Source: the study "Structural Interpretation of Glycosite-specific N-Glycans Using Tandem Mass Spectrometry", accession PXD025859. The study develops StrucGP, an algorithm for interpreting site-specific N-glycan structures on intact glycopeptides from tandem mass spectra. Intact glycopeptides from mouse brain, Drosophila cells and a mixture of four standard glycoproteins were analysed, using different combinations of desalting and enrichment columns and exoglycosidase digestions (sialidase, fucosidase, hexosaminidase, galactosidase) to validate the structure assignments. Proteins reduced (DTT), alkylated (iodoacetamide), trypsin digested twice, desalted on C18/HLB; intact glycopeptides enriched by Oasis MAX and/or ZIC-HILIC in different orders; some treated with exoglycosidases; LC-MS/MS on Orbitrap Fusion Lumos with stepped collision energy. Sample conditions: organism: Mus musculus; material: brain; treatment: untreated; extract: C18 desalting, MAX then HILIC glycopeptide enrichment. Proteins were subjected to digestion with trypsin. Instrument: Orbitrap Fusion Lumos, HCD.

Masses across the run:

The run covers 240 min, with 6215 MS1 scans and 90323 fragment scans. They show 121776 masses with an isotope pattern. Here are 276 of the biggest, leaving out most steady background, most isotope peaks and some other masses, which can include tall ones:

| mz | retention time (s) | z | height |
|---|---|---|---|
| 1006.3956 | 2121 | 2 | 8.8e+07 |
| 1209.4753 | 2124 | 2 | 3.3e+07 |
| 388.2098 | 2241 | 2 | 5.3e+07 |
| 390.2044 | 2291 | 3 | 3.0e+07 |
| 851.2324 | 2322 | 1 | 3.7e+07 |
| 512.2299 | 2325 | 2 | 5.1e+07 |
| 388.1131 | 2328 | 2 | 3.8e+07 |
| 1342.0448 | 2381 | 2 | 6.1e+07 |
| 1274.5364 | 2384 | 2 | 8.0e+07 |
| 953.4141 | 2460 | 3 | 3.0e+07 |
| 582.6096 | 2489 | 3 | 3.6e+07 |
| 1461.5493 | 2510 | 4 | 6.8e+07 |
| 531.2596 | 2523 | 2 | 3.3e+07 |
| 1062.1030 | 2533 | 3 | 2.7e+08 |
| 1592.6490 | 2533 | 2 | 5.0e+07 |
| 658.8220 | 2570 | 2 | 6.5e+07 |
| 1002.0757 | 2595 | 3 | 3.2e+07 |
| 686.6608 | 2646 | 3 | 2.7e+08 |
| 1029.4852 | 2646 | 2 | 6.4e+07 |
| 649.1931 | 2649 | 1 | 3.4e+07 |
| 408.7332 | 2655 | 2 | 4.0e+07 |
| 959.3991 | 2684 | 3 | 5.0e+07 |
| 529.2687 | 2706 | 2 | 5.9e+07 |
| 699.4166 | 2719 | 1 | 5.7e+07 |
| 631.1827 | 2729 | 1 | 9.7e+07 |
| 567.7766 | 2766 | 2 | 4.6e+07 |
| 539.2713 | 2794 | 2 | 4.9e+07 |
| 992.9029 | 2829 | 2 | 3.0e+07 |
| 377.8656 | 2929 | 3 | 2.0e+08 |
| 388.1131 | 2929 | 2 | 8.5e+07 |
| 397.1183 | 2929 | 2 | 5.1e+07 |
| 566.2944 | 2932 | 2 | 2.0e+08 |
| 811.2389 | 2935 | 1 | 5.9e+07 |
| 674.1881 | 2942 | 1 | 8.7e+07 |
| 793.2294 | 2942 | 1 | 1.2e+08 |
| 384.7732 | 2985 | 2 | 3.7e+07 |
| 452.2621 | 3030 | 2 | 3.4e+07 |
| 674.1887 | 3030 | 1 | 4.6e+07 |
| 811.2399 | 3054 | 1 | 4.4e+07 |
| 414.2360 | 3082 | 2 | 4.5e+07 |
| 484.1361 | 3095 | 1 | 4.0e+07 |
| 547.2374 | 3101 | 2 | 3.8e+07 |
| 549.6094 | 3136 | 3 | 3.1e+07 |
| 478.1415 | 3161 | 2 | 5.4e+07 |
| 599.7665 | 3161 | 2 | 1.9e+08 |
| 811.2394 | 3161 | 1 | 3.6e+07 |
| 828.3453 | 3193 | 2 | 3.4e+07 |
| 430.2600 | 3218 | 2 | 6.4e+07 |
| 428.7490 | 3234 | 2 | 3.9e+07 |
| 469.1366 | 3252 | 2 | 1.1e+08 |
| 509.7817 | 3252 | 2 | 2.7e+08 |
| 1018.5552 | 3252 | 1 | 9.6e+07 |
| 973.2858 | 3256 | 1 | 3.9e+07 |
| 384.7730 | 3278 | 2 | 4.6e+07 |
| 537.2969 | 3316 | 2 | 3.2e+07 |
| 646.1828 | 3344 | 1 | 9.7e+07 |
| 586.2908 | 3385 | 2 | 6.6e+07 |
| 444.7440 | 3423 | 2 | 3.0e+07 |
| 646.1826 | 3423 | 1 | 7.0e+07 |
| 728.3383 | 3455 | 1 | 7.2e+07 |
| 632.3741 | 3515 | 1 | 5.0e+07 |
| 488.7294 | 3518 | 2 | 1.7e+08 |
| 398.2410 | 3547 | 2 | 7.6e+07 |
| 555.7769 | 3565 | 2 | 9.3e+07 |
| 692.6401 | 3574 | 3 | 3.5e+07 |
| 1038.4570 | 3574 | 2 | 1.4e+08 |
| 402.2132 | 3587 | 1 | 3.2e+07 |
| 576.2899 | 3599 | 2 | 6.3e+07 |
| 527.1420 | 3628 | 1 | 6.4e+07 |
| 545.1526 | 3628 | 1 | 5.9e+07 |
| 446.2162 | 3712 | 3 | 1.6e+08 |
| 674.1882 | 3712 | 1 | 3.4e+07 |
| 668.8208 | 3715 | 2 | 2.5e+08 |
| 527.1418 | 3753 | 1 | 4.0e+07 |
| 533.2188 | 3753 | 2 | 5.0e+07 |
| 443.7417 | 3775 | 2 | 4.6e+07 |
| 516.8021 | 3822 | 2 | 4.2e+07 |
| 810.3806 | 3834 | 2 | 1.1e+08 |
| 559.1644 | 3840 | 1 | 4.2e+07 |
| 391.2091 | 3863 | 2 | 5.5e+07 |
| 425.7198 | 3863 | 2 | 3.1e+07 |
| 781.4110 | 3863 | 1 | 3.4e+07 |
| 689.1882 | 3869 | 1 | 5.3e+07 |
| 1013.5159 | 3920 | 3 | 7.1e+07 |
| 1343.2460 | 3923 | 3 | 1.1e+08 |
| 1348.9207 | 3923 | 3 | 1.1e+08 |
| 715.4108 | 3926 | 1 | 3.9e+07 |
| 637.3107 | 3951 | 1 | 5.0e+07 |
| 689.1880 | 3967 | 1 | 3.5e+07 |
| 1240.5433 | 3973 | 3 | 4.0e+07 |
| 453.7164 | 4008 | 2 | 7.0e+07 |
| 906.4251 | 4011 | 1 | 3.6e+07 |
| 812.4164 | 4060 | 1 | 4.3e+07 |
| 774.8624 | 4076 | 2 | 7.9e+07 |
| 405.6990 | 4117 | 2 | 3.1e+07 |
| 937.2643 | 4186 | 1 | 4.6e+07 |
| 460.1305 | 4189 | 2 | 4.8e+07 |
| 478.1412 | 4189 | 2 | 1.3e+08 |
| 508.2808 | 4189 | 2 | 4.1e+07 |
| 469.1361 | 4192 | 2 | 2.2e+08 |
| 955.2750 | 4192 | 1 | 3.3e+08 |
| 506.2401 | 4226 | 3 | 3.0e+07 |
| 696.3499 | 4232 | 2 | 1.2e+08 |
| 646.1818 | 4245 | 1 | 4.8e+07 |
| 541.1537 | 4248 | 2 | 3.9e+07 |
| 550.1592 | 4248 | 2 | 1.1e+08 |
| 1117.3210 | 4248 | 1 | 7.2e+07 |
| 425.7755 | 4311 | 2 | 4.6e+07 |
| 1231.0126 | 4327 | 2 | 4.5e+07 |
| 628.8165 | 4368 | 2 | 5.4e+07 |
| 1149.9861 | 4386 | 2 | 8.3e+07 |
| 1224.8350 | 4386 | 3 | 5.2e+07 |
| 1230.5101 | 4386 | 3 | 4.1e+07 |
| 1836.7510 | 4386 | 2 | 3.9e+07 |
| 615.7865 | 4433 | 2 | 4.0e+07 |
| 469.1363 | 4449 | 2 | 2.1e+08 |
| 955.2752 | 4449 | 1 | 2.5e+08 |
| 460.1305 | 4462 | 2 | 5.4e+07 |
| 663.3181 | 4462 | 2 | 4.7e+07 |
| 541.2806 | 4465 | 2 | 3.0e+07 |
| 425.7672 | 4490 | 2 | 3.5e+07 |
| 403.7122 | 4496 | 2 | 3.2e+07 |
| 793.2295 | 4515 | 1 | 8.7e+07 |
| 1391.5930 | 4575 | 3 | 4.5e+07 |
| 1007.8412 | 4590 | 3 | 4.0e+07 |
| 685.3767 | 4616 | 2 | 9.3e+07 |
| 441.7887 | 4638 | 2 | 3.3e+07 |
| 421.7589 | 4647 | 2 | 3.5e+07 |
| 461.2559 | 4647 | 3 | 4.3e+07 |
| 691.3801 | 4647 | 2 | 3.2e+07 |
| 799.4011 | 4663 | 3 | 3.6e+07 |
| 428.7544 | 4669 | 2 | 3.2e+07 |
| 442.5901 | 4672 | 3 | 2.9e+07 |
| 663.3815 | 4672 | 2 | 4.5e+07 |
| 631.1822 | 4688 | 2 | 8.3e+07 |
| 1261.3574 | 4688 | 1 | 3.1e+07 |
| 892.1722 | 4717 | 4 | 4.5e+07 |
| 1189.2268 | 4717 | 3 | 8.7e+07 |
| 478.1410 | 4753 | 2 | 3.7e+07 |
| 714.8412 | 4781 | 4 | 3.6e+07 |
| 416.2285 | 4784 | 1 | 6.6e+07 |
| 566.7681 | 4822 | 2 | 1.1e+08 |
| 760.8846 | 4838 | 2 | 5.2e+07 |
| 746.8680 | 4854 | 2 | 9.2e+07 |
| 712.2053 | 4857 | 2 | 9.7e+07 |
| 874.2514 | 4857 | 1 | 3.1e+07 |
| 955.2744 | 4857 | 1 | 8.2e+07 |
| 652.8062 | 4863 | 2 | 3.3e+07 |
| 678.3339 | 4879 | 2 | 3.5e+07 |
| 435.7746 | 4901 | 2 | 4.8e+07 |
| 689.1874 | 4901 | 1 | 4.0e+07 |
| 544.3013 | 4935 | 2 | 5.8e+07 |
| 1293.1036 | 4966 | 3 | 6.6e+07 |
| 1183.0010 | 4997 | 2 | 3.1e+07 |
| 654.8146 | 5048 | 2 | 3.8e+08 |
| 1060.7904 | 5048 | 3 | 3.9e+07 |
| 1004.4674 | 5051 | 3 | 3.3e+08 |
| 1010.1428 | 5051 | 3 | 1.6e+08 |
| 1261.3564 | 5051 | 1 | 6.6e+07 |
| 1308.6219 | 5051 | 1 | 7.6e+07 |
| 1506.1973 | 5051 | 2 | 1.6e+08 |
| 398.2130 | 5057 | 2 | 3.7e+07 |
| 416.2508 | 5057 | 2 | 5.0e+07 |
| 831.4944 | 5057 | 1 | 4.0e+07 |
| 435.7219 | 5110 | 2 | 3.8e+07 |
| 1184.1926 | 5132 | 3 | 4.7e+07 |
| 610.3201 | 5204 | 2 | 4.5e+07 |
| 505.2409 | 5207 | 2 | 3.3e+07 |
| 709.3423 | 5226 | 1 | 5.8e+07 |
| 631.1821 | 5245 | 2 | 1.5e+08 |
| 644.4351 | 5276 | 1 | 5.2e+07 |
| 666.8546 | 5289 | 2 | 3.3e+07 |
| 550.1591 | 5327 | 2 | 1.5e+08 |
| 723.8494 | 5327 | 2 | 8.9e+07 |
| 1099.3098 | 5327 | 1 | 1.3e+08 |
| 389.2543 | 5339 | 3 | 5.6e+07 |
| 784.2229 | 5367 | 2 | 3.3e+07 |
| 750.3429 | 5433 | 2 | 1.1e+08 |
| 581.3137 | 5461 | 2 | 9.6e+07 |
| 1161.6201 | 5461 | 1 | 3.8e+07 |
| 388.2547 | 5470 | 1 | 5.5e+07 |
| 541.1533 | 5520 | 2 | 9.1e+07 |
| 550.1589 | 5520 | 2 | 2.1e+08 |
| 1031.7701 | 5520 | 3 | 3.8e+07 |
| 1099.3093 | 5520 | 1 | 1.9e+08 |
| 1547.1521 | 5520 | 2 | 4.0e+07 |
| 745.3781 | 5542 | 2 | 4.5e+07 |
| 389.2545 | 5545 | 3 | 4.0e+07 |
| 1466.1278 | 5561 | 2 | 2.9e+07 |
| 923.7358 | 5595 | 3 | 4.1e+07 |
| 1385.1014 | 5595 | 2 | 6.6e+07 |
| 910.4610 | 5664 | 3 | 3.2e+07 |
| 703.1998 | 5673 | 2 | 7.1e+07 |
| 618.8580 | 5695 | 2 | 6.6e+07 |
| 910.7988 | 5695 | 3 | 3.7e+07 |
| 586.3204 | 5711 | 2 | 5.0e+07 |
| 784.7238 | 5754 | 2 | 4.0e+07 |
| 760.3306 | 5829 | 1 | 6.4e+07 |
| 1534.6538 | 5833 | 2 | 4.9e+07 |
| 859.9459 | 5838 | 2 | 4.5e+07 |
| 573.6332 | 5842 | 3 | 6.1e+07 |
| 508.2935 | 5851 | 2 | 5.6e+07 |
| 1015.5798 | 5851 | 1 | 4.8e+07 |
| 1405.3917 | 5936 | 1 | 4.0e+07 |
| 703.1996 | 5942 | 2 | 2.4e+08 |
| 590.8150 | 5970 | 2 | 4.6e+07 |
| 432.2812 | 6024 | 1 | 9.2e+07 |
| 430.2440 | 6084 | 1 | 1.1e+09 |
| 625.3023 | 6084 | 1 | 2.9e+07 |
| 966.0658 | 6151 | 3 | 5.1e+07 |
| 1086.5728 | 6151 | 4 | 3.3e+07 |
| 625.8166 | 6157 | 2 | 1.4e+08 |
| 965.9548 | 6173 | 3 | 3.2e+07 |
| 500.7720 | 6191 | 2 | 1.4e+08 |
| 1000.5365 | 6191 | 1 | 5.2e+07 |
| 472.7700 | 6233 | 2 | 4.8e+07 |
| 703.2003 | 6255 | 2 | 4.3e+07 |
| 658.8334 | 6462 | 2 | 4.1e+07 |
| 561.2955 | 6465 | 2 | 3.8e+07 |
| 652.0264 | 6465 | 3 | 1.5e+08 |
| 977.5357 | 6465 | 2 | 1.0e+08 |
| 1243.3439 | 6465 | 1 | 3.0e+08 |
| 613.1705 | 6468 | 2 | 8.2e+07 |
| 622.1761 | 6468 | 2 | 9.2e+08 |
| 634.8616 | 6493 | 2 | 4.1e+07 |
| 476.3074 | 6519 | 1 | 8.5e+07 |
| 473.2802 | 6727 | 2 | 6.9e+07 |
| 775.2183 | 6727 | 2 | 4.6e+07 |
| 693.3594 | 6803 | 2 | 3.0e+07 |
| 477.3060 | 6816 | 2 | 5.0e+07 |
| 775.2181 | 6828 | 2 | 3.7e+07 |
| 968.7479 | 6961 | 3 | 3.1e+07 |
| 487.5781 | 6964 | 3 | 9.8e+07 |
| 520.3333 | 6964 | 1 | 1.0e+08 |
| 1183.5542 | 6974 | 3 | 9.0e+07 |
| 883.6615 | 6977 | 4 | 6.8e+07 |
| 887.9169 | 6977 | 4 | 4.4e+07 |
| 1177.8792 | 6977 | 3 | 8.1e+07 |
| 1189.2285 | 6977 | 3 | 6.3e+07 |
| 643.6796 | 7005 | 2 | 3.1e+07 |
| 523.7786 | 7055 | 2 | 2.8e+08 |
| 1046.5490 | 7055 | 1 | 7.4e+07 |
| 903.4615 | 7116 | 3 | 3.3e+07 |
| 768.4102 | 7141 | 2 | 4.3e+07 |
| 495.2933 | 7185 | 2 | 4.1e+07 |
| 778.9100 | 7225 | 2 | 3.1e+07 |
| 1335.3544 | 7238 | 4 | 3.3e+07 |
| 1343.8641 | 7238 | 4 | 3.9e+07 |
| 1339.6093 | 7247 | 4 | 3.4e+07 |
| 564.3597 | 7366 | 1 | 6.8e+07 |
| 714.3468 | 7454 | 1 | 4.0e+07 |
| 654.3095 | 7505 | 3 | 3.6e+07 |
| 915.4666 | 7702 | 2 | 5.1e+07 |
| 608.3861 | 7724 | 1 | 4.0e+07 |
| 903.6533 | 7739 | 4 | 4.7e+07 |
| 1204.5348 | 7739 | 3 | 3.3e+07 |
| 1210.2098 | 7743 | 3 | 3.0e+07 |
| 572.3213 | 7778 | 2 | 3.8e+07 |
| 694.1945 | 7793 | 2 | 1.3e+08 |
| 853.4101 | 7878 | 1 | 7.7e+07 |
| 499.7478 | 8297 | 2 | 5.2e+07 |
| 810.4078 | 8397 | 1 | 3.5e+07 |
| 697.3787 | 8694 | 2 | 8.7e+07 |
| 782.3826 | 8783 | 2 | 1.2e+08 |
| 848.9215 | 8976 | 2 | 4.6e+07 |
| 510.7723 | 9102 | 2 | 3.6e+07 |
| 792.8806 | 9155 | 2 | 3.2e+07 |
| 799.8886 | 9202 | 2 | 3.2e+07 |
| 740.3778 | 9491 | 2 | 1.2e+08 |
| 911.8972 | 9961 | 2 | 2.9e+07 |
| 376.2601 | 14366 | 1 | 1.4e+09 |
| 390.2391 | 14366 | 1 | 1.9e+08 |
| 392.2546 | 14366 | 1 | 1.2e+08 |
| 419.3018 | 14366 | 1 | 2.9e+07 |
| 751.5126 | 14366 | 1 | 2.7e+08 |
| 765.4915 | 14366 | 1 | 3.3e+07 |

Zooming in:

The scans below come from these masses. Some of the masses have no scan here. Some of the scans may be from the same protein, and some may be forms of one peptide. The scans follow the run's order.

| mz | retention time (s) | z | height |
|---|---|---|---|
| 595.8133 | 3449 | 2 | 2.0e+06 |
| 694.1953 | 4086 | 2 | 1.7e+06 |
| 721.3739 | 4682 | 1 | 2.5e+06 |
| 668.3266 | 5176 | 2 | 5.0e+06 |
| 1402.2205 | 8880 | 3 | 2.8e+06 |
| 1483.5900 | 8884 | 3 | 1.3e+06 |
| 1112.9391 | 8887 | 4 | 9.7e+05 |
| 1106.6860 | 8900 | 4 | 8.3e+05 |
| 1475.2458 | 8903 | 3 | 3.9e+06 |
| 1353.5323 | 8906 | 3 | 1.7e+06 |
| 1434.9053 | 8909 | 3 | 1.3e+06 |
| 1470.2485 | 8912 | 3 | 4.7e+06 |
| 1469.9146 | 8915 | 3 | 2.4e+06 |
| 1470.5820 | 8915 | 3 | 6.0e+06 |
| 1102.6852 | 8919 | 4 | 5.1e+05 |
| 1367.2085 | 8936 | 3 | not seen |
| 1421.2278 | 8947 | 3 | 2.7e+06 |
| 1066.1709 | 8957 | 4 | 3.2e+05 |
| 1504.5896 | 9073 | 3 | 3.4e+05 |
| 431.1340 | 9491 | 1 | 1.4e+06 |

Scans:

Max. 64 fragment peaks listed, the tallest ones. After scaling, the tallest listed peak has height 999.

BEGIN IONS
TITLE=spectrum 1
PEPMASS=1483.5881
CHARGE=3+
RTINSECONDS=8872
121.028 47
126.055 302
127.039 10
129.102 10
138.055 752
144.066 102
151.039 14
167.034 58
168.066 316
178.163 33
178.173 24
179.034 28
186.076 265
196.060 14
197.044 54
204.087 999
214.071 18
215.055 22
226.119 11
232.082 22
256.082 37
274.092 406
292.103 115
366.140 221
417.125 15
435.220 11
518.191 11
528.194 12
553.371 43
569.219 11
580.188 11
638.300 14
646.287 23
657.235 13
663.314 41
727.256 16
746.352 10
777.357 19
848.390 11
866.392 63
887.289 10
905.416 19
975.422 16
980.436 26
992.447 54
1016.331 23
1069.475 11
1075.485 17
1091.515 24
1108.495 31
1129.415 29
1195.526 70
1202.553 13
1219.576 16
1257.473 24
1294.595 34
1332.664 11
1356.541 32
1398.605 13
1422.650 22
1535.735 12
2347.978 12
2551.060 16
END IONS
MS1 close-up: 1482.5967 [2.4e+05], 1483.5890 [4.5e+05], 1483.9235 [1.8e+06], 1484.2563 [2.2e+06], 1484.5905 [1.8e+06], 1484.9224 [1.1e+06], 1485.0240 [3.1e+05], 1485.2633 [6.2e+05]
Fragment assignments:
* 129.102 = y1-H2O
* 138.055 = HexNAc fragment oxonium
* 144.066 = HexNAc fragment oxonium
* 168.066 = HexNAc-2H2O oxonium
* 186.076 = HexNAc-H2O oxonium
* 204.087 = HexNAc oxonium
* 274.092 = NeuAc-H2O oxonium
* 292.103 = NeuAc oxonium
* 366.140 = HexHexNAc oxonium
* 417.125 = b4
* 435.220 = y4
* 528.194 = Hex2HexNAc oxonium
* 580.188 = b5
* 646.287 = y6-NH3
* 657.235 = HexHexNAcNeuAc oxonium
* 663.314 = y6
* 727.256 = b6
* 777.357 = y7
* 848.390 = y8
* 887.289 = b7
* 905.416 = y9
* 975.422 = y10-NH3
* 992.447 = y10
* 1016.331 = b8
* 1091.515 = y11
* 1129.415 = b9
* 1202.553 = y12-NH3
* 1219.576 = y12
* 1257.473 = b10
* 1332.664 = y13
* 1356.541 = b11
* 2347.978 = Y0
* 2551.060 = Y1
Best hit: DEGDYFC[Carbamidomethyl]ELQVSGANPMSSNK, glycosylated (about 2101 Da of glycan, composition uncertain) (90%)

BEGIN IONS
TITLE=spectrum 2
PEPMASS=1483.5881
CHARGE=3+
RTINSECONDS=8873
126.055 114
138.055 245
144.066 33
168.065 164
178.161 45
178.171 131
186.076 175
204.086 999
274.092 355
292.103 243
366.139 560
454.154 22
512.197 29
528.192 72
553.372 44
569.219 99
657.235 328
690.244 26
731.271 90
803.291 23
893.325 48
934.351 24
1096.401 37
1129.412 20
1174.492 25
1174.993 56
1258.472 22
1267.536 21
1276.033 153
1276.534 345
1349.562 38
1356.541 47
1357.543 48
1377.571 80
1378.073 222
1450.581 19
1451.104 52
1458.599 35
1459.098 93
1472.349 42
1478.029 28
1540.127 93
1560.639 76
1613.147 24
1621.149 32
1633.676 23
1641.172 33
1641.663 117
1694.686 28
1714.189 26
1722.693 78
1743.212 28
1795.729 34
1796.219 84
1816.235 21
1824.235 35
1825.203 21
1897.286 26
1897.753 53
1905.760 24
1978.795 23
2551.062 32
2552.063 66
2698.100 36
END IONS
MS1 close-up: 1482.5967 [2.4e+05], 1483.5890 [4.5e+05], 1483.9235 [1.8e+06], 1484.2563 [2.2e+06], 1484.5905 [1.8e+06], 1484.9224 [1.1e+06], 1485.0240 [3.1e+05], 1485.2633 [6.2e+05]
Fragment assignments: none
Best hit: none found

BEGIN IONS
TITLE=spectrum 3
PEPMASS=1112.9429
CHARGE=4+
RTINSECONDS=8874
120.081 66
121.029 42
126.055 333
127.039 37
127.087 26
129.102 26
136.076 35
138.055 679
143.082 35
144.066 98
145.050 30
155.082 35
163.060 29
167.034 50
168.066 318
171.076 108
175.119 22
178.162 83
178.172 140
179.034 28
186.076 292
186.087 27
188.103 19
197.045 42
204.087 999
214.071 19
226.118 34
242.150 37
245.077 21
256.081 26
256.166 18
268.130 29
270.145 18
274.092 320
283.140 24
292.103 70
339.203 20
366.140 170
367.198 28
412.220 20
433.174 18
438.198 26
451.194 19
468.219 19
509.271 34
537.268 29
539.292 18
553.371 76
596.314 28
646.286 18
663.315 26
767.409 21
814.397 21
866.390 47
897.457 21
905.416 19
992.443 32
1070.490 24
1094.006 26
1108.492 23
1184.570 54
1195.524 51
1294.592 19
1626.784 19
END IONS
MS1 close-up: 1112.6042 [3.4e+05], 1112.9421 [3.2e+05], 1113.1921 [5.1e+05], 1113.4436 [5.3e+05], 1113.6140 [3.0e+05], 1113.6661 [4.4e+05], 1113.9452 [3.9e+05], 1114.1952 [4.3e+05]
Fragment assignments: none
Best hit: not identified

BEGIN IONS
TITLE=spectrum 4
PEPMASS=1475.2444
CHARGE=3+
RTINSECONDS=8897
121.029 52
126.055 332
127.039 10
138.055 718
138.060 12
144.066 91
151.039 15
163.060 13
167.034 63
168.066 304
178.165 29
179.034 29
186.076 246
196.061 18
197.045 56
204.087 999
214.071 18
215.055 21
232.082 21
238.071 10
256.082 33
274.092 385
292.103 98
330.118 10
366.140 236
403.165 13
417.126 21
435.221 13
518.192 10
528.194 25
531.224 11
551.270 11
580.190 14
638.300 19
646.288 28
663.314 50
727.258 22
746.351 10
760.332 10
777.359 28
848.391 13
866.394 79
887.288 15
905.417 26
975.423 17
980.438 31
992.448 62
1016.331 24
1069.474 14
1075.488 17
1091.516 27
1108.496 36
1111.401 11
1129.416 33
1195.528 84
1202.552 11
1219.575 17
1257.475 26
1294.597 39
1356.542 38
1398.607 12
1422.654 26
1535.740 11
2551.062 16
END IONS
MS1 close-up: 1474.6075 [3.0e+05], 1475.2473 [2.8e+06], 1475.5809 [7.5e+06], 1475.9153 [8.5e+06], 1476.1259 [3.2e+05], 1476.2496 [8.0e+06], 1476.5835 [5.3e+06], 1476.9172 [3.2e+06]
Fragment assignments: none
Best hit: unidentified

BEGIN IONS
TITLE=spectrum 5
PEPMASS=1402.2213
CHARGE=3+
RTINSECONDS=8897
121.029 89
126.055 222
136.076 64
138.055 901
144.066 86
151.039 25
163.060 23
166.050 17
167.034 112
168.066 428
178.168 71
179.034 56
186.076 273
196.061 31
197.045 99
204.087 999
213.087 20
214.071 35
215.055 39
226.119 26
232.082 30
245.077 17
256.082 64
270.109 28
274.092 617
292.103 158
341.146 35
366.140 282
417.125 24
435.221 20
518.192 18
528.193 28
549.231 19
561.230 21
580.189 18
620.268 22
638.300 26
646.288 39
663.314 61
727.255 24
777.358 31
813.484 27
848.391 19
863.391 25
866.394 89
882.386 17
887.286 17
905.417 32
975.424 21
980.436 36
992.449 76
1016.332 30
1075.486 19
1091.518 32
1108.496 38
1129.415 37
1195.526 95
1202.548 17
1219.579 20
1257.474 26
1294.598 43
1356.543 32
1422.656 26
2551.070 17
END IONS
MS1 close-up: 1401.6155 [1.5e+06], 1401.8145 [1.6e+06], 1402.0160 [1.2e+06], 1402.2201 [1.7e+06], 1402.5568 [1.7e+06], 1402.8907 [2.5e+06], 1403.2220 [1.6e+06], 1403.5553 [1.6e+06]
Fragment assignments: none
Best hit: unassigned

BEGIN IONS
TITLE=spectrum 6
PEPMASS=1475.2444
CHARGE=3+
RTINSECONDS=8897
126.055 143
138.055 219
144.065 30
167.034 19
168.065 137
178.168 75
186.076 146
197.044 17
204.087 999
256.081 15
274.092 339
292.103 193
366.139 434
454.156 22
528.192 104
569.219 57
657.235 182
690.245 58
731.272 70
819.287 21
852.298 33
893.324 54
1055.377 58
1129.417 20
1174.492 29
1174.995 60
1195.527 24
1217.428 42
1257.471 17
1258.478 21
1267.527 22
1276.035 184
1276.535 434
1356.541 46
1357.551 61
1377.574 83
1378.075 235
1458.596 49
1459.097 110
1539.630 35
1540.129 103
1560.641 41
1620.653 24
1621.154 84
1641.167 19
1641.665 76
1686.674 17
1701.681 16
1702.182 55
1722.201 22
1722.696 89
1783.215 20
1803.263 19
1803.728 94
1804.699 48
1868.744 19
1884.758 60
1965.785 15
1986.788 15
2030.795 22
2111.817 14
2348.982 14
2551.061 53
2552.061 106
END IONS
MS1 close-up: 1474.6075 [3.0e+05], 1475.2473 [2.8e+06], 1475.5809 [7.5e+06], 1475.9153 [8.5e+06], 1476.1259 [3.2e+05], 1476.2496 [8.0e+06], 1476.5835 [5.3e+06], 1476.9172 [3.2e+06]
Fragment assignments: none
Best hit: no confident match

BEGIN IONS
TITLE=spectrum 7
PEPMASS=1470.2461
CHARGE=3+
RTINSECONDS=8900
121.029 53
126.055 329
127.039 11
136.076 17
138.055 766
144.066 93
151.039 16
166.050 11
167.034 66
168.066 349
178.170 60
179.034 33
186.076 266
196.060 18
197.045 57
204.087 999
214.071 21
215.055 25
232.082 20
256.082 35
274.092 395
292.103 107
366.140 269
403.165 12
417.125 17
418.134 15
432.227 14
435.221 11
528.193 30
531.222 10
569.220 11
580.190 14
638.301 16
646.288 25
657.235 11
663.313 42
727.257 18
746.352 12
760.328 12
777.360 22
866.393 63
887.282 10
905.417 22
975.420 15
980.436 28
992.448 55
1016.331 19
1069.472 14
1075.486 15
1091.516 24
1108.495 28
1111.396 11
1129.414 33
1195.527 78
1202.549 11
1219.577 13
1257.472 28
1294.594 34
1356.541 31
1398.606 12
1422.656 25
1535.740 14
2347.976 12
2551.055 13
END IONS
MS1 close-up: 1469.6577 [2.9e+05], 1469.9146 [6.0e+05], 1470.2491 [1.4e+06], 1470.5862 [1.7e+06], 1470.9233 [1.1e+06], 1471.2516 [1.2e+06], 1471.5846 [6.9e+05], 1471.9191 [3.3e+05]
Fragment assignments:
* 136.076 = immonium Y
* 138.055 = HexNAc fragment oxonium
* 144.066 = HexNAc fragment oxonium
* 168.066 = HexNAc-2H2O oxonium
* 186.076 = HexNAc-H2O oxonium
* 204.087 = HexNAc oxonium
* 366.140 = HexHexNAc oxonium
* 403.165 = int. C[Carbamidomethyl]EL
* 417.125 = b4
* 435.221 = y4
* 528.193 = Hex2HexNAc oxonium
* 531.222 = int. C[Carbamidomethyl]ELQ
* 580.190 = b5
* 646.288 = y6-NH3
* 663.313 = y6
* 727.257 = b6
* 760.328 = y7-NH3
* 777.360 = y7
* 887.282 = b7
* 905.417 = y9
* 975.420 = y10-NH3
* 992.448 = y10
* 1016.331 = b8
* 1091.516 = y11
* 1111.396 = b9-H2O
* 1129.414 = b9
* 1202.549 = y12-NH3
* 1219.577 = y12
* 1257.472 = b10
* 1356.541 = b11
* 2347.976 = Y0
* 2551.055 = Y1
Best hit: DEGDYFC[Carbamidomethyl]ELQVSGANPMSSNK, glycosylated (about 2061 Da of glycan, composition uncertain) (90%)

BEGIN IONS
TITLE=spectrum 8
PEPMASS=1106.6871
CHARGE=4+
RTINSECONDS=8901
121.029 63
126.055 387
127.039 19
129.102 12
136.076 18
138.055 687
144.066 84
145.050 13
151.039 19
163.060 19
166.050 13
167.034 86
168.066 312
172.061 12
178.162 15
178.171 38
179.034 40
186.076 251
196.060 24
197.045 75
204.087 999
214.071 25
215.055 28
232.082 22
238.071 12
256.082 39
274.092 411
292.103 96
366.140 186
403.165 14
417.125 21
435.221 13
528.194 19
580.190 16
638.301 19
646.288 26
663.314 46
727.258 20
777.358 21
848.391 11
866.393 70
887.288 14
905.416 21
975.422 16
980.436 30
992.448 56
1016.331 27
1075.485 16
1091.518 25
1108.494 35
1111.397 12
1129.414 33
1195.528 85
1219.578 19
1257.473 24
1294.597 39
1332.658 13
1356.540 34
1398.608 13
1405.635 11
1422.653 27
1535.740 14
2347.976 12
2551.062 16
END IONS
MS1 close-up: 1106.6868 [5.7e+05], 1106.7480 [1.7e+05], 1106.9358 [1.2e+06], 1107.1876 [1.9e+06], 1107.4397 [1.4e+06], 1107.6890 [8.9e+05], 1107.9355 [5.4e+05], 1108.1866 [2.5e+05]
Fragment assignments:
* 129.102 = y1-H2O
* 136.076 = immonium Y
* 138.055 = HexNAc fragment oxonium
* 144.066 = HexNAc fragment oxonium
* 168.066 = HexNAc-2H2O oxonium
* 186.076 = HexNAc-H2O oxonium
* 204.087 = HexNAc oxonium
* 274.092 = NeuAc-H2O oxonium
* 292.103 = NeuAc oxonium
* 366.140 = HexHexNAc oxonium
* 403.165 = int. C[Carbamidomethyl]EL
* 417.125 = b4
* 435.221 = y4
* 528.194 = Hex2HexNAc oxonium
* 580.190 = b5
* 646.288 = y6-NH3
* 663.314 = y6
* 727.258 = b6
* 777.358 = y7
* 848.391 = y8
* 887.288 = b7
* 905.416 = y9
* 975.422 = y10-NH3
* 992.448 = y10
* 1016.331 = b8
* 1091.518 = y11
* 1111.397 = b9-H2O
* 1129.414 = b9
* 1219.578 = y12
* 1257.473 = b10
* 1332.658 = y13
* 1356.540 = b11
* 2347.976 = Y0
* 2551.062 = Y1
Best hit: DEGDYFC[Carbamidomethyl]ELQVSGANPMSSN[Glycan:HexNAc4Hex6NeuAc1]K (90%)

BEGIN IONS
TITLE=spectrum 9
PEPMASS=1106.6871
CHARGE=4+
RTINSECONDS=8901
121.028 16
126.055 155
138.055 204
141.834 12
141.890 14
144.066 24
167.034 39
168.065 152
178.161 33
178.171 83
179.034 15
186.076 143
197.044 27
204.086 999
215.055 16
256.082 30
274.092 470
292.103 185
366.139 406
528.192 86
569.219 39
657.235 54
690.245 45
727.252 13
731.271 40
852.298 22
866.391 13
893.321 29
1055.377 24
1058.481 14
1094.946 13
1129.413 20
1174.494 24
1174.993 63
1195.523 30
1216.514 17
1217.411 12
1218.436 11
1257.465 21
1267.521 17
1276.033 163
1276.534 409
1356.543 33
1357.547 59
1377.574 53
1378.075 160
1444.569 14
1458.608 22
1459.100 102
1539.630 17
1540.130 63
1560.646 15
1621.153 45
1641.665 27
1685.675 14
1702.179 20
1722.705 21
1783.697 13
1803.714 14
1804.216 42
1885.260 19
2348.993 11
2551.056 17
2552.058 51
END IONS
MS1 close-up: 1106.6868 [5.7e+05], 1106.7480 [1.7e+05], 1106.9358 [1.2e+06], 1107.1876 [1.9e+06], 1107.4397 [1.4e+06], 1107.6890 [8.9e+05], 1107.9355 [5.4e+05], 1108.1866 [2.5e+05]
Fragment assignments:
* 138.055 = HexNAc fragment oxonium
* 144.066 = HexNAc fragment oxonium
* 168.065 = HexNAc-2H2O oxonium
* 186.076 = HexNAc-H2O oxonium
* 204.086 = HexNAc oxonium
* 274.092 = NeuAc-H2O oxonium
* 292.103 = NeuAc oxonium
* 366.139 = HexHexNAc oxonium
* 528.192 = Hex2HexNAc oxonium
* 657.235 = HexHexNAcNeuAc oxonium
* 727.252 = b6
* 1129.413 = b9
* 1174.494 = Y0^2
* 1174.993 = Y0^2 M+1
* 1257.465 = b10
* 1276.033 = Y1^2
* 1276.534 = Y1^2 M+1
* 1356.543 = b11
* 1377.574 = Y2^2
* 1378.075 = Y2^2 M+1
* 1458.608 = Y3^2
* 1539.630 = Y4^2
* 1685.675 = b15
* 2551.056 = Y1
Best hit: DEGDYFC[Carbamidomethyl]ELQVSGANPMSSN[Glycan:HexNAc4Hex6NeuAc1]K (90%)

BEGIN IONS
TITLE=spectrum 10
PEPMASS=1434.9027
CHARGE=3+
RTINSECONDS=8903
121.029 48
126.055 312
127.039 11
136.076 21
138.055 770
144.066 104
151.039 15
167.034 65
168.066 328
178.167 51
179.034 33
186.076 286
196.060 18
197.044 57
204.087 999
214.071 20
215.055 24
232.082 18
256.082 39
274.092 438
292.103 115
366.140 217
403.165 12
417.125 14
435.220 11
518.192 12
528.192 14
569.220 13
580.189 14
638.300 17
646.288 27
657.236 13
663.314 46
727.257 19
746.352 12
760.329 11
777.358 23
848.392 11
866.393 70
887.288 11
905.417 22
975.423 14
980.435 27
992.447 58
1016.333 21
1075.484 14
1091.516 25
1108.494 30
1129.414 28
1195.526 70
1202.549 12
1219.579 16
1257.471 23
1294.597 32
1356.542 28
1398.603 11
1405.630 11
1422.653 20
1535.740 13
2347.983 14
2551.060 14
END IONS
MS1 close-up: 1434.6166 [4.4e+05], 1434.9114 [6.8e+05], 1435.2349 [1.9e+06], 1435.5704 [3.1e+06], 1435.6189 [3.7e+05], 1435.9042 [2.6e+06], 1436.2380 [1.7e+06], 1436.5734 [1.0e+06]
Fragment assignments:
* 136.076 = immonium Y
* 138.055 = HexNAc fragment oxonium
* 144.066 = HexNAc fragment oxonium
* 168.066 = HexNAc-2H2O oxonium
* 186.076 = HexNAc-H2O oxonium
* 204.087 = HexNAc oxonium
* 274.092 = NeuAc-H2O oxonium
* 292.103 = NeuAc oxonium
* 366.140 = HexHexNAc oxonium
* 403.165 = int. C[Carbamidomethyl]EL
* 417.125 = b4
* 435.220 = y4
* 528.192 = Hex2HexNAc oxonium
* 580.189 = b5
* 646.288 = y6-NH3
* 657.236 = HexHexNAcNeuAc oxonium
* 663.314 = y6
* 727.257 = b6
* 760.329 = y7-NH3
* 777.358 = y7
* 848.392 = y8
* 887.288 = b7
* 905.417 = y9
* 975.423 = y10-NH3
* 992.447 = y10
* 1016.333 = b8
* 1091.516 = y11
* 1129.414 = b9
* 1202.549 = y12-NH3
* 1219.579 = y12
* 1257.471 = b10
* 1356.542 = b11
* 2347.983 = Y0
* 2551.060 = Y1
Best hit: DEGDYFC[Carbamidomethyl]ELQVSGANPMSSN[Glycan:HexNAc5Hex4NeuAc1]K (90%)

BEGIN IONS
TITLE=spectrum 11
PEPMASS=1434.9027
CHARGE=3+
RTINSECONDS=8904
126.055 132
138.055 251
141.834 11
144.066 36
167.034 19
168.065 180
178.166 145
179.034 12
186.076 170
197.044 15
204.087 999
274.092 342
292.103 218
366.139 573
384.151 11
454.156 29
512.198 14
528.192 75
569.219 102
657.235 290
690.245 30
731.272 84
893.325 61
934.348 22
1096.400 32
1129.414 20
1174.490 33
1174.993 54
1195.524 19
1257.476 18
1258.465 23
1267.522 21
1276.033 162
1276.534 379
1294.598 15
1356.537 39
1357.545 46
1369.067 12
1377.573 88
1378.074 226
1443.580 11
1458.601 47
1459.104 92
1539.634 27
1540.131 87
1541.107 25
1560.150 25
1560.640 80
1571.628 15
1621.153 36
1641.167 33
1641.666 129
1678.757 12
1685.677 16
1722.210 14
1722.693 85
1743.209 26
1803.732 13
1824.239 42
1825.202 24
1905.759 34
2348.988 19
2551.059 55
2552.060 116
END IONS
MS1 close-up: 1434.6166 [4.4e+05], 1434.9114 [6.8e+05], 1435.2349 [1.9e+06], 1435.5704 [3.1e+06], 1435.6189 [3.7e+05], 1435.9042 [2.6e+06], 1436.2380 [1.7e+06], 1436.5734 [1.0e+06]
Fragment assignments:
* 138.055 = HexNAc fragment oxonium
* 144.066 = HexNAc fragment oxonium
* 168.065 = HexNAc-2H2O oxonium
* 186.076 = HexNAc-H2O oxonium
* 204.087 = HexNAc oxonium
* 274.092 = NeuAc-H2O oxonium
* 292.103 = NeuAc oxonium
* 366.139 = HexHexNAc oxonium
* 528.192 = Hex2HexNAc oxonium
* 657.235 = HexHexNAcNeuAc oxonium
* 1129.414 = b9
* 1174.490 = Y0^2
* 1174.993 = Y0^2 M+1
* 1257.476 = b10
* 1276.033 = Y1^2
* 1276.534 = Y1^2 M+1
* 1356.537 = b11
* 1357.545 = b11 M+1
* 1377.573 = Y2^2
* 1378.074 = Y2^2 M+1
* 1443.580 = b12
* 1458.601 = Y3^2
* 1459.104 = Y3^2 M+1
* 1539.634 = Y4^2
* 1540.131 = Y4^2 M+1
* 1571.628 = b14
* 1685.677 = b15
* 2551.059 = Y1
* 2552.060 = Y1 M+1
Best hit: DEGDYFC[Carbamidomethyl]ELQVSGANPMSSNK carrying about 1955 Da of N-glycan of unsettled composition (90%)

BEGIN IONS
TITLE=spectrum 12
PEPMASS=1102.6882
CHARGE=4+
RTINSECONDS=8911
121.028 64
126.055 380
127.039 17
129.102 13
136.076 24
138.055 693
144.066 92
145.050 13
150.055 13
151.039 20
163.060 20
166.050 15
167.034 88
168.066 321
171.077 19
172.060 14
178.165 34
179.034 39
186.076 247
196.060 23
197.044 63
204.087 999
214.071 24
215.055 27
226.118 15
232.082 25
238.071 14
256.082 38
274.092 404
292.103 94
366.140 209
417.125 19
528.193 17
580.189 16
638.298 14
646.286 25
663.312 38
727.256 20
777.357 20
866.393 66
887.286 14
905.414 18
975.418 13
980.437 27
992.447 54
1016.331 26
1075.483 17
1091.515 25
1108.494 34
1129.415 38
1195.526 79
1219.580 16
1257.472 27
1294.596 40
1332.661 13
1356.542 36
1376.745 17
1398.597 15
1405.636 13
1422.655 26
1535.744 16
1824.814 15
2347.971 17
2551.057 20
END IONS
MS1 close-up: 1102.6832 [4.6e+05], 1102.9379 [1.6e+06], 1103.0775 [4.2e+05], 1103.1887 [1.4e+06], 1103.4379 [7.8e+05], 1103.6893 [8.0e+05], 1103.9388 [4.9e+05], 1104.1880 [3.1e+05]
Fragment assignments:
* 129.102 = y1-H2O
* 136.076 = immonium Y
* 138.055 = HexNAc fragment oxonium
* 144.066 = HexNAc fragment oxonium
* 168.066 = HexNAc-2H2O oxonium
* 186.076 = HexNAc-H2O oxonium
* 204.087 = HexNAc oxonium
* 274.092 = NeuAc-H2O oxonium
* 292.103 = NeuAc oxonium
* 366.140 = HexHexNAc oxonium
* 417.125 = b4
* 528.193 = Hex2HexNAc oxonium
* 580.189 = b5
* 646.286 = y6-NH3
* 663.312 = y6
* 727.256 = b6
* 777.357 = y7
* 887.286 = b7
* 905.414 = y9
* 975.418 = y10-NH3
* 992.447 = y10
* 1016.331 = b8
* 1091.515 = y11
* 1129.415 = b9
* 1219.580 = y12
* 1257.472 = b10
* 1332.661 = y13
* 1356.542 = b11
* 2347.971 = Y0
* 2551.057 = Y1
Best hit: DEGDYFC[Carbamidomethyl]ELQVSGANPMSSNK plus an N-glycan near 2060 Da; its composition is open (90%)

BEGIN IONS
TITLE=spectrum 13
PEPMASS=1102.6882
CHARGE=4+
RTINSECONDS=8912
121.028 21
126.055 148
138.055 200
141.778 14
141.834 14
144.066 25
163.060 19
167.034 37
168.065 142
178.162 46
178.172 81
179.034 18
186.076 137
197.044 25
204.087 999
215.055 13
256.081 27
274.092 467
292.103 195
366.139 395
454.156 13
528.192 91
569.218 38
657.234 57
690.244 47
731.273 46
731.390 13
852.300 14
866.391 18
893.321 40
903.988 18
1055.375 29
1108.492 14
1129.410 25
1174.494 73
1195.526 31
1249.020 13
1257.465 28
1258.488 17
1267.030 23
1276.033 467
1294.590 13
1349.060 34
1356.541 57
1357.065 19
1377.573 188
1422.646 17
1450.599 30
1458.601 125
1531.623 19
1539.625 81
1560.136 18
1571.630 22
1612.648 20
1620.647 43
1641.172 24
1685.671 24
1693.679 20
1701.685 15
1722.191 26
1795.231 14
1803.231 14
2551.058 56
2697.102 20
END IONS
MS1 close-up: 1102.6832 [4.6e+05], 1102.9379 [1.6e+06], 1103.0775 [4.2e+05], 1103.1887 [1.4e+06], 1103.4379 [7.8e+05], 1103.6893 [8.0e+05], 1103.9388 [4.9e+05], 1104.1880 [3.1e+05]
Fragment assignments:
* 138.055 = HexNAc fragment oxonium
* 144.066 = HexNAc fragment oxonium
* 168.065 = HexNAc-2H2O oxonium
* 186.076 = HexNAc-H2O oxonium
* 204.087 = HexNAc oxonium
* 274.092 = NeuAc-H2O oxonium
* 292.103 = NeuAc oxonium
* 366.139 = HexHexNAc oxonium
* 528.192 = Hex2HexNAc oxonium
* 657.234 = HexHexNAcNeuAc oxonium
* 1129.410 = b9
* 1174.494 = Y0^2
* 1257.465 = b10
* 1276.033 = Y1^2
* 1349.060 = Y1+Fuc^2
* 1356.541 = b11
* 1377.573 = Y2^2
* 1450.599 = Y2+Fuc^2
* 1458.601 = Y3^2
* 1539.625 = Y4^2
* 1571.630 = b14
* 1620.647 = Y5^2
* 1685.671 = b15
* 2551.058 = Y1
* 2697.102 = Y1+Fuc
Best hit: DEGDYFC[Carbamidomethyl]ELQVSGANPMSSN[Glycan:HexNAc4Hex5Fuc1NeuAc1]K (90%)

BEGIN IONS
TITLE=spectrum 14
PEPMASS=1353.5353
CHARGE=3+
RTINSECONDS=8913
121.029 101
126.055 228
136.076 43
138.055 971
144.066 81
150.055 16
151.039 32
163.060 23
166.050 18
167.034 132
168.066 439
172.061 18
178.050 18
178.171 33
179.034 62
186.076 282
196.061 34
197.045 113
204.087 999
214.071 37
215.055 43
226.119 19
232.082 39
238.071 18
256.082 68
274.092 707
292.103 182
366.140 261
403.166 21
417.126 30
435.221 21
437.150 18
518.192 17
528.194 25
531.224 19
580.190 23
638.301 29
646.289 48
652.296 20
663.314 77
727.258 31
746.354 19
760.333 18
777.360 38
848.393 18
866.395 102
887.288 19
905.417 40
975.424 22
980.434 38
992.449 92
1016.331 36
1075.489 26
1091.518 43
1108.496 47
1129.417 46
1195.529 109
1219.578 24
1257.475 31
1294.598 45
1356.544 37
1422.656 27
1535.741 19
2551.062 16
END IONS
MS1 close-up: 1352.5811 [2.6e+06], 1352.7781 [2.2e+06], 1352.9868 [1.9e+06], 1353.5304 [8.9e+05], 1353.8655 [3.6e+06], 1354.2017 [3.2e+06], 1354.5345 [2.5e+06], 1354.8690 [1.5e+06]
Fragment assignments: none
Best hit: none found

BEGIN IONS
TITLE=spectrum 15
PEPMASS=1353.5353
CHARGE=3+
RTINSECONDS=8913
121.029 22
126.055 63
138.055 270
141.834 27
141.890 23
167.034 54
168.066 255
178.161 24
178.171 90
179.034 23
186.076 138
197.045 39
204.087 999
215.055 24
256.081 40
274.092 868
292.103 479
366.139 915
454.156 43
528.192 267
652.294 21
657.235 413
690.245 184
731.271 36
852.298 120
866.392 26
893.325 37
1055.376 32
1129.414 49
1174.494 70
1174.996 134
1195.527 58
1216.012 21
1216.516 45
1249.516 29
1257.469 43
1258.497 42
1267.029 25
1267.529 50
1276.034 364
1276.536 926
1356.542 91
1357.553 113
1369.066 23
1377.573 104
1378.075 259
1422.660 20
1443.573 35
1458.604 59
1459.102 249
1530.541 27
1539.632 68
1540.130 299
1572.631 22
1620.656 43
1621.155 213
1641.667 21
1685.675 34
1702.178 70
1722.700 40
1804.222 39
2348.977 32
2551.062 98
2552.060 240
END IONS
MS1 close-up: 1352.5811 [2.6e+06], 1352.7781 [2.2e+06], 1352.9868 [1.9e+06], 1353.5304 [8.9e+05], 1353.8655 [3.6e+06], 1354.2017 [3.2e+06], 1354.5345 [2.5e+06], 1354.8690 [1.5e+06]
Fragment assignments:
* 138.055 = HexNAc fragment oxonium
* 168.066 = HexNAc-2H2O oxonium
* 186.076 = HexNAc-H2O oxonium
* 204.087 = HexNAc oxonium
* 274.092 = NeuAc-H2O oxonium
* 292.103 = NeuAc oxonium
* 366.139 = HexHexNAc oxonium
* 528.192 = Hex2HexNAc oxonium
* 657.235 = HexHexNAcNeuAc oxonium
* 1129.414 = b9
* 1174.494 = Y0^2
* 1174.996 = Y0^2 M+1
* 1257.469 = b10
* 1276.034 = Y1^2
* 1276.536 = Y1^2 M+1
* 1356.542 = b11
* 1357.553 = b11 M+1
* 1377.573 = Y2^2
* 1378.075 = Y2^2 M+1
* 1443.573 = b12
* 1458.604 = Y3^2
* 1539.632 = Y4^2
* 1620.656 = Y5^2
* 1685.675 = b15
* 2551.062 = Y1
* 2552.060 = Y1 M+1
Best hit: DEGDYFC[Carbamidomethyl]ELQVSGANPMSSNK carrying about 1711 Da of N-glycan of unsettled composition (90%)

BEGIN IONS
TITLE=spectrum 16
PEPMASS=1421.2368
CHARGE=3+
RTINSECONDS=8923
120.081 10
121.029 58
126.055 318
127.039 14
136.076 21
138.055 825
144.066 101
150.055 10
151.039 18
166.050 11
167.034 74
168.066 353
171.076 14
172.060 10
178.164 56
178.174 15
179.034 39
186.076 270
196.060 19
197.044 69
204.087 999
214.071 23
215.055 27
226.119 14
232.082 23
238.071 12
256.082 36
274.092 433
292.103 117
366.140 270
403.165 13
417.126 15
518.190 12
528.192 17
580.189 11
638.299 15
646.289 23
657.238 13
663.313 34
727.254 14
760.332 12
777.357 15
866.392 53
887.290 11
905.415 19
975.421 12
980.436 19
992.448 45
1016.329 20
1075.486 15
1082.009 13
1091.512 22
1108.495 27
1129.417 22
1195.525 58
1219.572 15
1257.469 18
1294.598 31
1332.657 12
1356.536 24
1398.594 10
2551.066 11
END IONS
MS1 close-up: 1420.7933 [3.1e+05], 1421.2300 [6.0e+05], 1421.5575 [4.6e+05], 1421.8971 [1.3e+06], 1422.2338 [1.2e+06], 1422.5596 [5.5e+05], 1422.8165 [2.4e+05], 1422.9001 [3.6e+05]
Fragment assignments: none
Best hit: unknown

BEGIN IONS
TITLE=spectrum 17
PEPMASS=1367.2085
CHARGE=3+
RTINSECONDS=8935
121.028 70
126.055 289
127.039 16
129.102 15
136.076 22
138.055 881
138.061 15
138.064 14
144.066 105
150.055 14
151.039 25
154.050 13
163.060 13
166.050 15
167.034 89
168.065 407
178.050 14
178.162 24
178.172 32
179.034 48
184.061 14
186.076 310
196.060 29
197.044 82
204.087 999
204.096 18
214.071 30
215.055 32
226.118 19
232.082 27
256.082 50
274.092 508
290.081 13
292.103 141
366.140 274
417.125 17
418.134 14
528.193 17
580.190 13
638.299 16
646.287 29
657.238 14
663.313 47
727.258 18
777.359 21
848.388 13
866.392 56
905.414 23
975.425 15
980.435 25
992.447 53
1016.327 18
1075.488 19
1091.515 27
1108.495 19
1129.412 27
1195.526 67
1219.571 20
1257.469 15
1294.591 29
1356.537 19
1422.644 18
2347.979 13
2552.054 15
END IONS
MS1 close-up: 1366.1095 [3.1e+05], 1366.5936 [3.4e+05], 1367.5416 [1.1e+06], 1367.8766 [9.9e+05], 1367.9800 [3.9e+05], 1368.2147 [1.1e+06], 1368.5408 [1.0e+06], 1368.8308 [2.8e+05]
Fragment assignments: none
Best hit: no peptide assigned

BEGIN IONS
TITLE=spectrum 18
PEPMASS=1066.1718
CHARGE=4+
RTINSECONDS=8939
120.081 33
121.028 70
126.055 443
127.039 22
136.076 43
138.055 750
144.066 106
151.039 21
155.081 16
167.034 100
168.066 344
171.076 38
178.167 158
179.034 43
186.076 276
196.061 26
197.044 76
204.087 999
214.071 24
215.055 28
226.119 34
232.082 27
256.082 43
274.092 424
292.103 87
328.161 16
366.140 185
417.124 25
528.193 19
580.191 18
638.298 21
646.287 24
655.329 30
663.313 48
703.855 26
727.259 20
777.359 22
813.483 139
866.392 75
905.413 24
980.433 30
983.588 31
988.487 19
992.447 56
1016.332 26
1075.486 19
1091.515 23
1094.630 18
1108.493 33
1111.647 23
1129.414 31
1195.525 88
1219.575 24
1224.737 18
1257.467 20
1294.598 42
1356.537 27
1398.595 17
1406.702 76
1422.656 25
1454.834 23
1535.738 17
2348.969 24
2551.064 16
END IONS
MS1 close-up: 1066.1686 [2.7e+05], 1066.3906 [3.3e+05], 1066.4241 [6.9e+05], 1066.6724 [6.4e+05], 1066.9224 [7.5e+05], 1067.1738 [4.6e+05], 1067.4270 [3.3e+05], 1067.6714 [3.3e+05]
Fragment assignments: none
Best hit: no peptide assigned

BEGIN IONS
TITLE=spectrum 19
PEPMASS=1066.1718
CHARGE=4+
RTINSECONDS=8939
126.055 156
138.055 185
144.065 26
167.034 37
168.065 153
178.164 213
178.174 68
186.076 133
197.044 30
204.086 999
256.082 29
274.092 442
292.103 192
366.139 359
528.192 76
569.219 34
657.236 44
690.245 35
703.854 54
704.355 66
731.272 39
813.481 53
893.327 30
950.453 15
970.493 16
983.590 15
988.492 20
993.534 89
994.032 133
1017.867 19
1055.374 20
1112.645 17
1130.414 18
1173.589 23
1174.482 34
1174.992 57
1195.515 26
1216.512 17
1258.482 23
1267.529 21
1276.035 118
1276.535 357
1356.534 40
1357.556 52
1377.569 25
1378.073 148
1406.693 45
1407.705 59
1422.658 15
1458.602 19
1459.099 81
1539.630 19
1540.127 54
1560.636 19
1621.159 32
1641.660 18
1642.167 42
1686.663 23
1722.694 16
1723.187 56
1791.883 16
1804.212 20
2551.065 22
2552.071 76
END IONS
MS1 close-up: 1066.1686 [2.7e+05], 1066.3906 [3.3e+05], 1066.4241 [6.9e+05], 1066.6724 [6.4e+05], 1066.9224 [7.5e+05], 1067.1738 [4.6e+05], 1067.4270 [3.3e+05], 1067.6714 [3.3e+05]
Fragment assignments: none
Best hit: no confident match

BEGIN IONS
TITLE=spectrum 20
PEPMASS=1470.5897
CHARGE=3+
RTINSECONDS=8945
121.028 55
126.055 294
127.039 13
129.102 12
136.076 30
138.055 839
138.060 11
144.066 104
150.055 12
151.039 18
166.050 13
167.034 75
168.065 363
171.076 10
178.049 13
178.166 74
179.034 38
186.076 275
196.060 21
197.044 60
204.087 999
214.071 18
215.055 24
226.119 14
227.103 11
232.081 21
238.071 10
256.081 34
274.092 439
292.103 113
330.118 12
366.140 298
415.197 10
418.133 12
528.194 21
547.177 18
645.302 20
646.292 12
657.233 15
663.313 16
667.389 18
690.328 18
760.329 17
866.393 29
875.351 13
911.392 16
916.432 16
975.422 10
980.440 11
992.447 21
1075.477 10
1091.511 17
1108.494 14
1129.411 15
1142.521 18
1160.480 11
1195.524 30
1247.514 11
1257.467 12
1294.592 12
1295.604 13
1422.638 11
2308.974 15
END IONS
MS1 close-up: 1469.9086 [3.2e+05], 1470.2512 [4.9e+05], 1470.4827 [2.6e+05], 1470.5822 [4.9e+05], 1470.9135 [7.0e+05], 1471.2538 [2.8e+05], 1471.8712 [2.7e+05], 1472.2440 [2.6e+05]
Fragment assignments: none
Best hit: not identified

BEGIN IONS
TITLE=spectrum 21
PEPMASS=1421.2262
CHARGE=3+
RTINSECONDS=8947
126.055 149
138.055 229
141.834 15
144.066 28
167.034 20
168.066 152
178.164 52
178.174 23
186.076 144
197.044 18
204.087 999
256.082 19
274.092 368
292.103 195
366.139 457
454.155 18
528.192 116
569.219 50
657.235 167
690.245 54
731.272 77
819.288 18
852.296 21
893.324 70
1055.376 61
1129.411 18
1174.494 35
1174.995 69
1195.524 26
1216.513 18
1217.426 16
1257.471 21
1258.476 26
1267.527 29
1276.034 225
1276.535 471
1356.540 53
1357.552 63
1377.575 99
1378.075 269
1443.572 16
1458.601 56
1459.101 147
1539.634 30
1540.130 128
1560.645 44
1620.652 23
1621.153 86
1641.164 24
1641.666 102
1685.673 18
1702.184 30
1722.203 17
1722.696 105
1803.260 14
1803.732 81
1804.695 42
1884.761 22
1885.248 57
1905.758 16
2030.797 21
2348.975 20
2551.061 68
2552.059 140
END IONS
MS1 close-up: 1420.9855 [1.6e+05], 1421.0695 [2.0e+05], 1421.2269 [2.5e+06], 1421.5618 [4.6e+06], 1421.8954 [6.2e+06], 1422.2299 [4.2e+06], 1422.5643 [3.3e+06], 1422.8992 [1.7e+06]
Fragment assignments:
* 138.055 = HexNAc fragment oxonium
* 144.066 = HexNAc fragment oxonium
* 168.066 = HexNAc-2H2O oxonium
* 186.076 = HexNAc-H2O oxonium
* 204.087 = HexNAc oxonium
* 274.092 = NeuAc-H2O oxonium
* 292.103 = NeuAc oxonium
* 366.139 = HexHexNAc oxonium
* 528.192 = Hex2HexNAc oxonium
* 657.235 = HexHexNAcNeuAc oxonium
* 1129.411 = b9
* 1174.494 = Y0^2
* 1174.995 = Y0^2 M+1
* 1257.471 = b10
* 1258.476 = b10 M+1
* 1276.034 = Y1^2
* 1276.535 = Y1^2 M+1
* 1356.540 = b11
* 1357.552 = b11 M+1
* 1377.575 = Y2^2
* 1378.075 = Y2^2 M+1
* 1443.572 = b12
* 1458.601 = Y3^2
* 1459.101 = Y3^2 M+1
* 1539.634 = Y4^2
* 1620.652 = Y5^2
* 1621.153 = Y5^2 M+1
* 1685.673 = b15
* 2551.061 = Y1
* 2552.059 = Y1 M+1
Best hit: DEGDYFC[Carbamidomethyl]ELQVSGANPMSSN[Glycan:HexNAc4Hex5NeuAc1]K (90%)

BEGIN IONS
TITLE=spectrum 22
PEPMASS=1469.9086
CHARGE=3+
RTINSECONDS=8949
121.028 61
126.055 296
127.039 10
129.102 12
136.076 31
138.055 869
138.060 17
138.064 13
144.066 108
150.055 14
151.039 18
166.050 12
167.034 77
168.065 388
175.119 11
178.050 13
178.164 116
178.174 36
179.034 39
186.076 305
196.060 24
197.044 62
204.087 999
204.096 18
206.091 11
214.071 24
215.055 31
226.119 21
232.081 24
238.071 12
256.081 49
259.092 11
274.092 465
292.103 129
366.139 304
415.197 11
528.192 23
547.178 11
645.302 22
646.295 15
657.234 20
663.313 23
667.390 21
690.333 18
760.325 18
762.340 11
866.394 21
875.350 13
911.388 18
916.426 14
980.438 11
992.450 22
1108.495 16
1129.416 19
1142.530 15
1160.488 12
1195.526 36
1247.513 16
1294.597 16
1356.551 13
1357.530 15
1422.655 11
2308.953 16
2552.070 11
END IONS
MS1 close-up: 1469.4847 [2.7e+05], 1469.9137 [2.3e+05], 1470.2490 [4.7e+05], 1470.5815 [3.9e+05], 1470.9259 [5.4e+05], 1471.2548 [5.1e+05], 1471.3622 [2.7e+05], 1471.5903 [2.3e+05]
Fragment assignments: none
Best hit: unassigned

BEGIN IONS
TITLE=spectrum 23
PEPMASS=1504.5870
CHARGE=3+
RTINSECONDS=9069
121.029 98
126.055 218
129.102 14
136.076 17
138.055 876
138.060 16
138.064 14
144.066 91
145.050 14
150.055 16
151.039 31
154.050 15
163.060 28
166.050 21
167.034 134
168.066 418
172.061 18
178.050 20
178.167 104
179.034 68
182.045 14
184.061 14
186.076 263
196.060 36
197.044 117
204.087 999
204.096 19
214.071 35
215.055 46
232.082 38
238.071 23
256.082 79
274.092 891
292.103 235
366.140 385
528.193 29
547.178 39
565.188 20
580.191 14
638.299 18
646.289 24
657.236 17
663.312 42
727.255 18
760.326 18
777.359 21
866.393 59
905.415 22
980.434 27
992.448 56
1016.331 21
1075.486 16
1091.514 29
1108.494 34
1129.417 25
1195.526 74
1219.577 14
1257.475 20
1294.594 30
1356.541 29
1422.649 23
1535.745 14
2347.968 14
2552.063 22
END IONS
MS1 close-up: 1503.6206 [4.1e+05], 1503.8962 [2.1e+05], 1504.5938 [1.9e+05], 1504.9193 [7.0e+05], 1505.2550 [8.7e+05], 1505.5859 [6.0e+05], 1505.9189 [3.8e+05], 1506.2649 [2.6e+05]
Fragment assignments: none
Best hit: not identified

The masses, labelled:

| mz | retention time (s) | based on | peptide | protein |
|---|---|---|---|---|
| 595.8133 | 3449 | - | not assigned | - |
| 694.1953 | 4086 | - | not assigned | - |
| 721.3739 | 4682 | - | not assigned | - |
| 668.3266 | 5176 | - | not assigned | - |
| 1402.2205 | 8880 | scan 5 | not assigned | - |
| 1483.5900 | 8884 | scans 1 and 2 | DEGDYFC[Carbamidomethyl]ELQVSGANPMSSNK, glycosylated (about 2101 Da of glycan, composition uncertain) | Thy1 |
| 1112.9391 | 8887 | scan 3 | not assigned | - |
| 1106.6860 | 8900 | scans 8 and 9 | DEGDYFC[Carbamidomethyl]ELQVSGANPMSSN[Glycan:HexNAc4Hex6NeuAc1]K | Thy1 |
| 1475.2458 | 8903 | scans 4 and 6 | not assigned | - |
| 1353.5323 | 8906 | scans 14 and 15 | DEGDYFC[Carbamidomethyl]ELQVSGANPMSSNK carrying about 1711 Da of N-glycan of unsettled composition | Thy1 |
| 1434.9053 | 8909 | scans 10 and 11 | DEGDYFC[Carbamidomethyl]ELQVSGANPMSSN[Glycan:HexNAc5Hex4NeuAc1]K | Thy1 |
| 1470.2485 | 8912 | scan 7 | DEGDYFC[Carbamidomethyl]ELQVSGANPMSSNK, glycosylated (about 2061 Da of glycan, composition uncertain) | Thy1 |
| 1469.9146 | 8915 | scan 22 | not assigned | - |
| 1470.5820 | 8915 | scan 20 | not assigned | - |
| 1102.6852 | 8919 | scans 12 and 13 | DEGDYFC[Carbamidomethyl]ELQVSGANPMSSNK plus an N-glycan near 2060 Da; its composition is open | Thy1 |
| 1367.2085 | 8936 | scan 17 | not assigned | - |
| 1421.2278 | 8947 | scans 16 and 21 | DEGDYFC[Carbamidomethyl]ELQVSGANPMSSN[Glycan:HexNAc4Hex5NeuAc1]K | Thy1 |
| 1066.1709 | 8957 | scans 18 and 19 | not assigned | - |
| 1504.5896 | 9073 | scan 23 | not assigned | - |
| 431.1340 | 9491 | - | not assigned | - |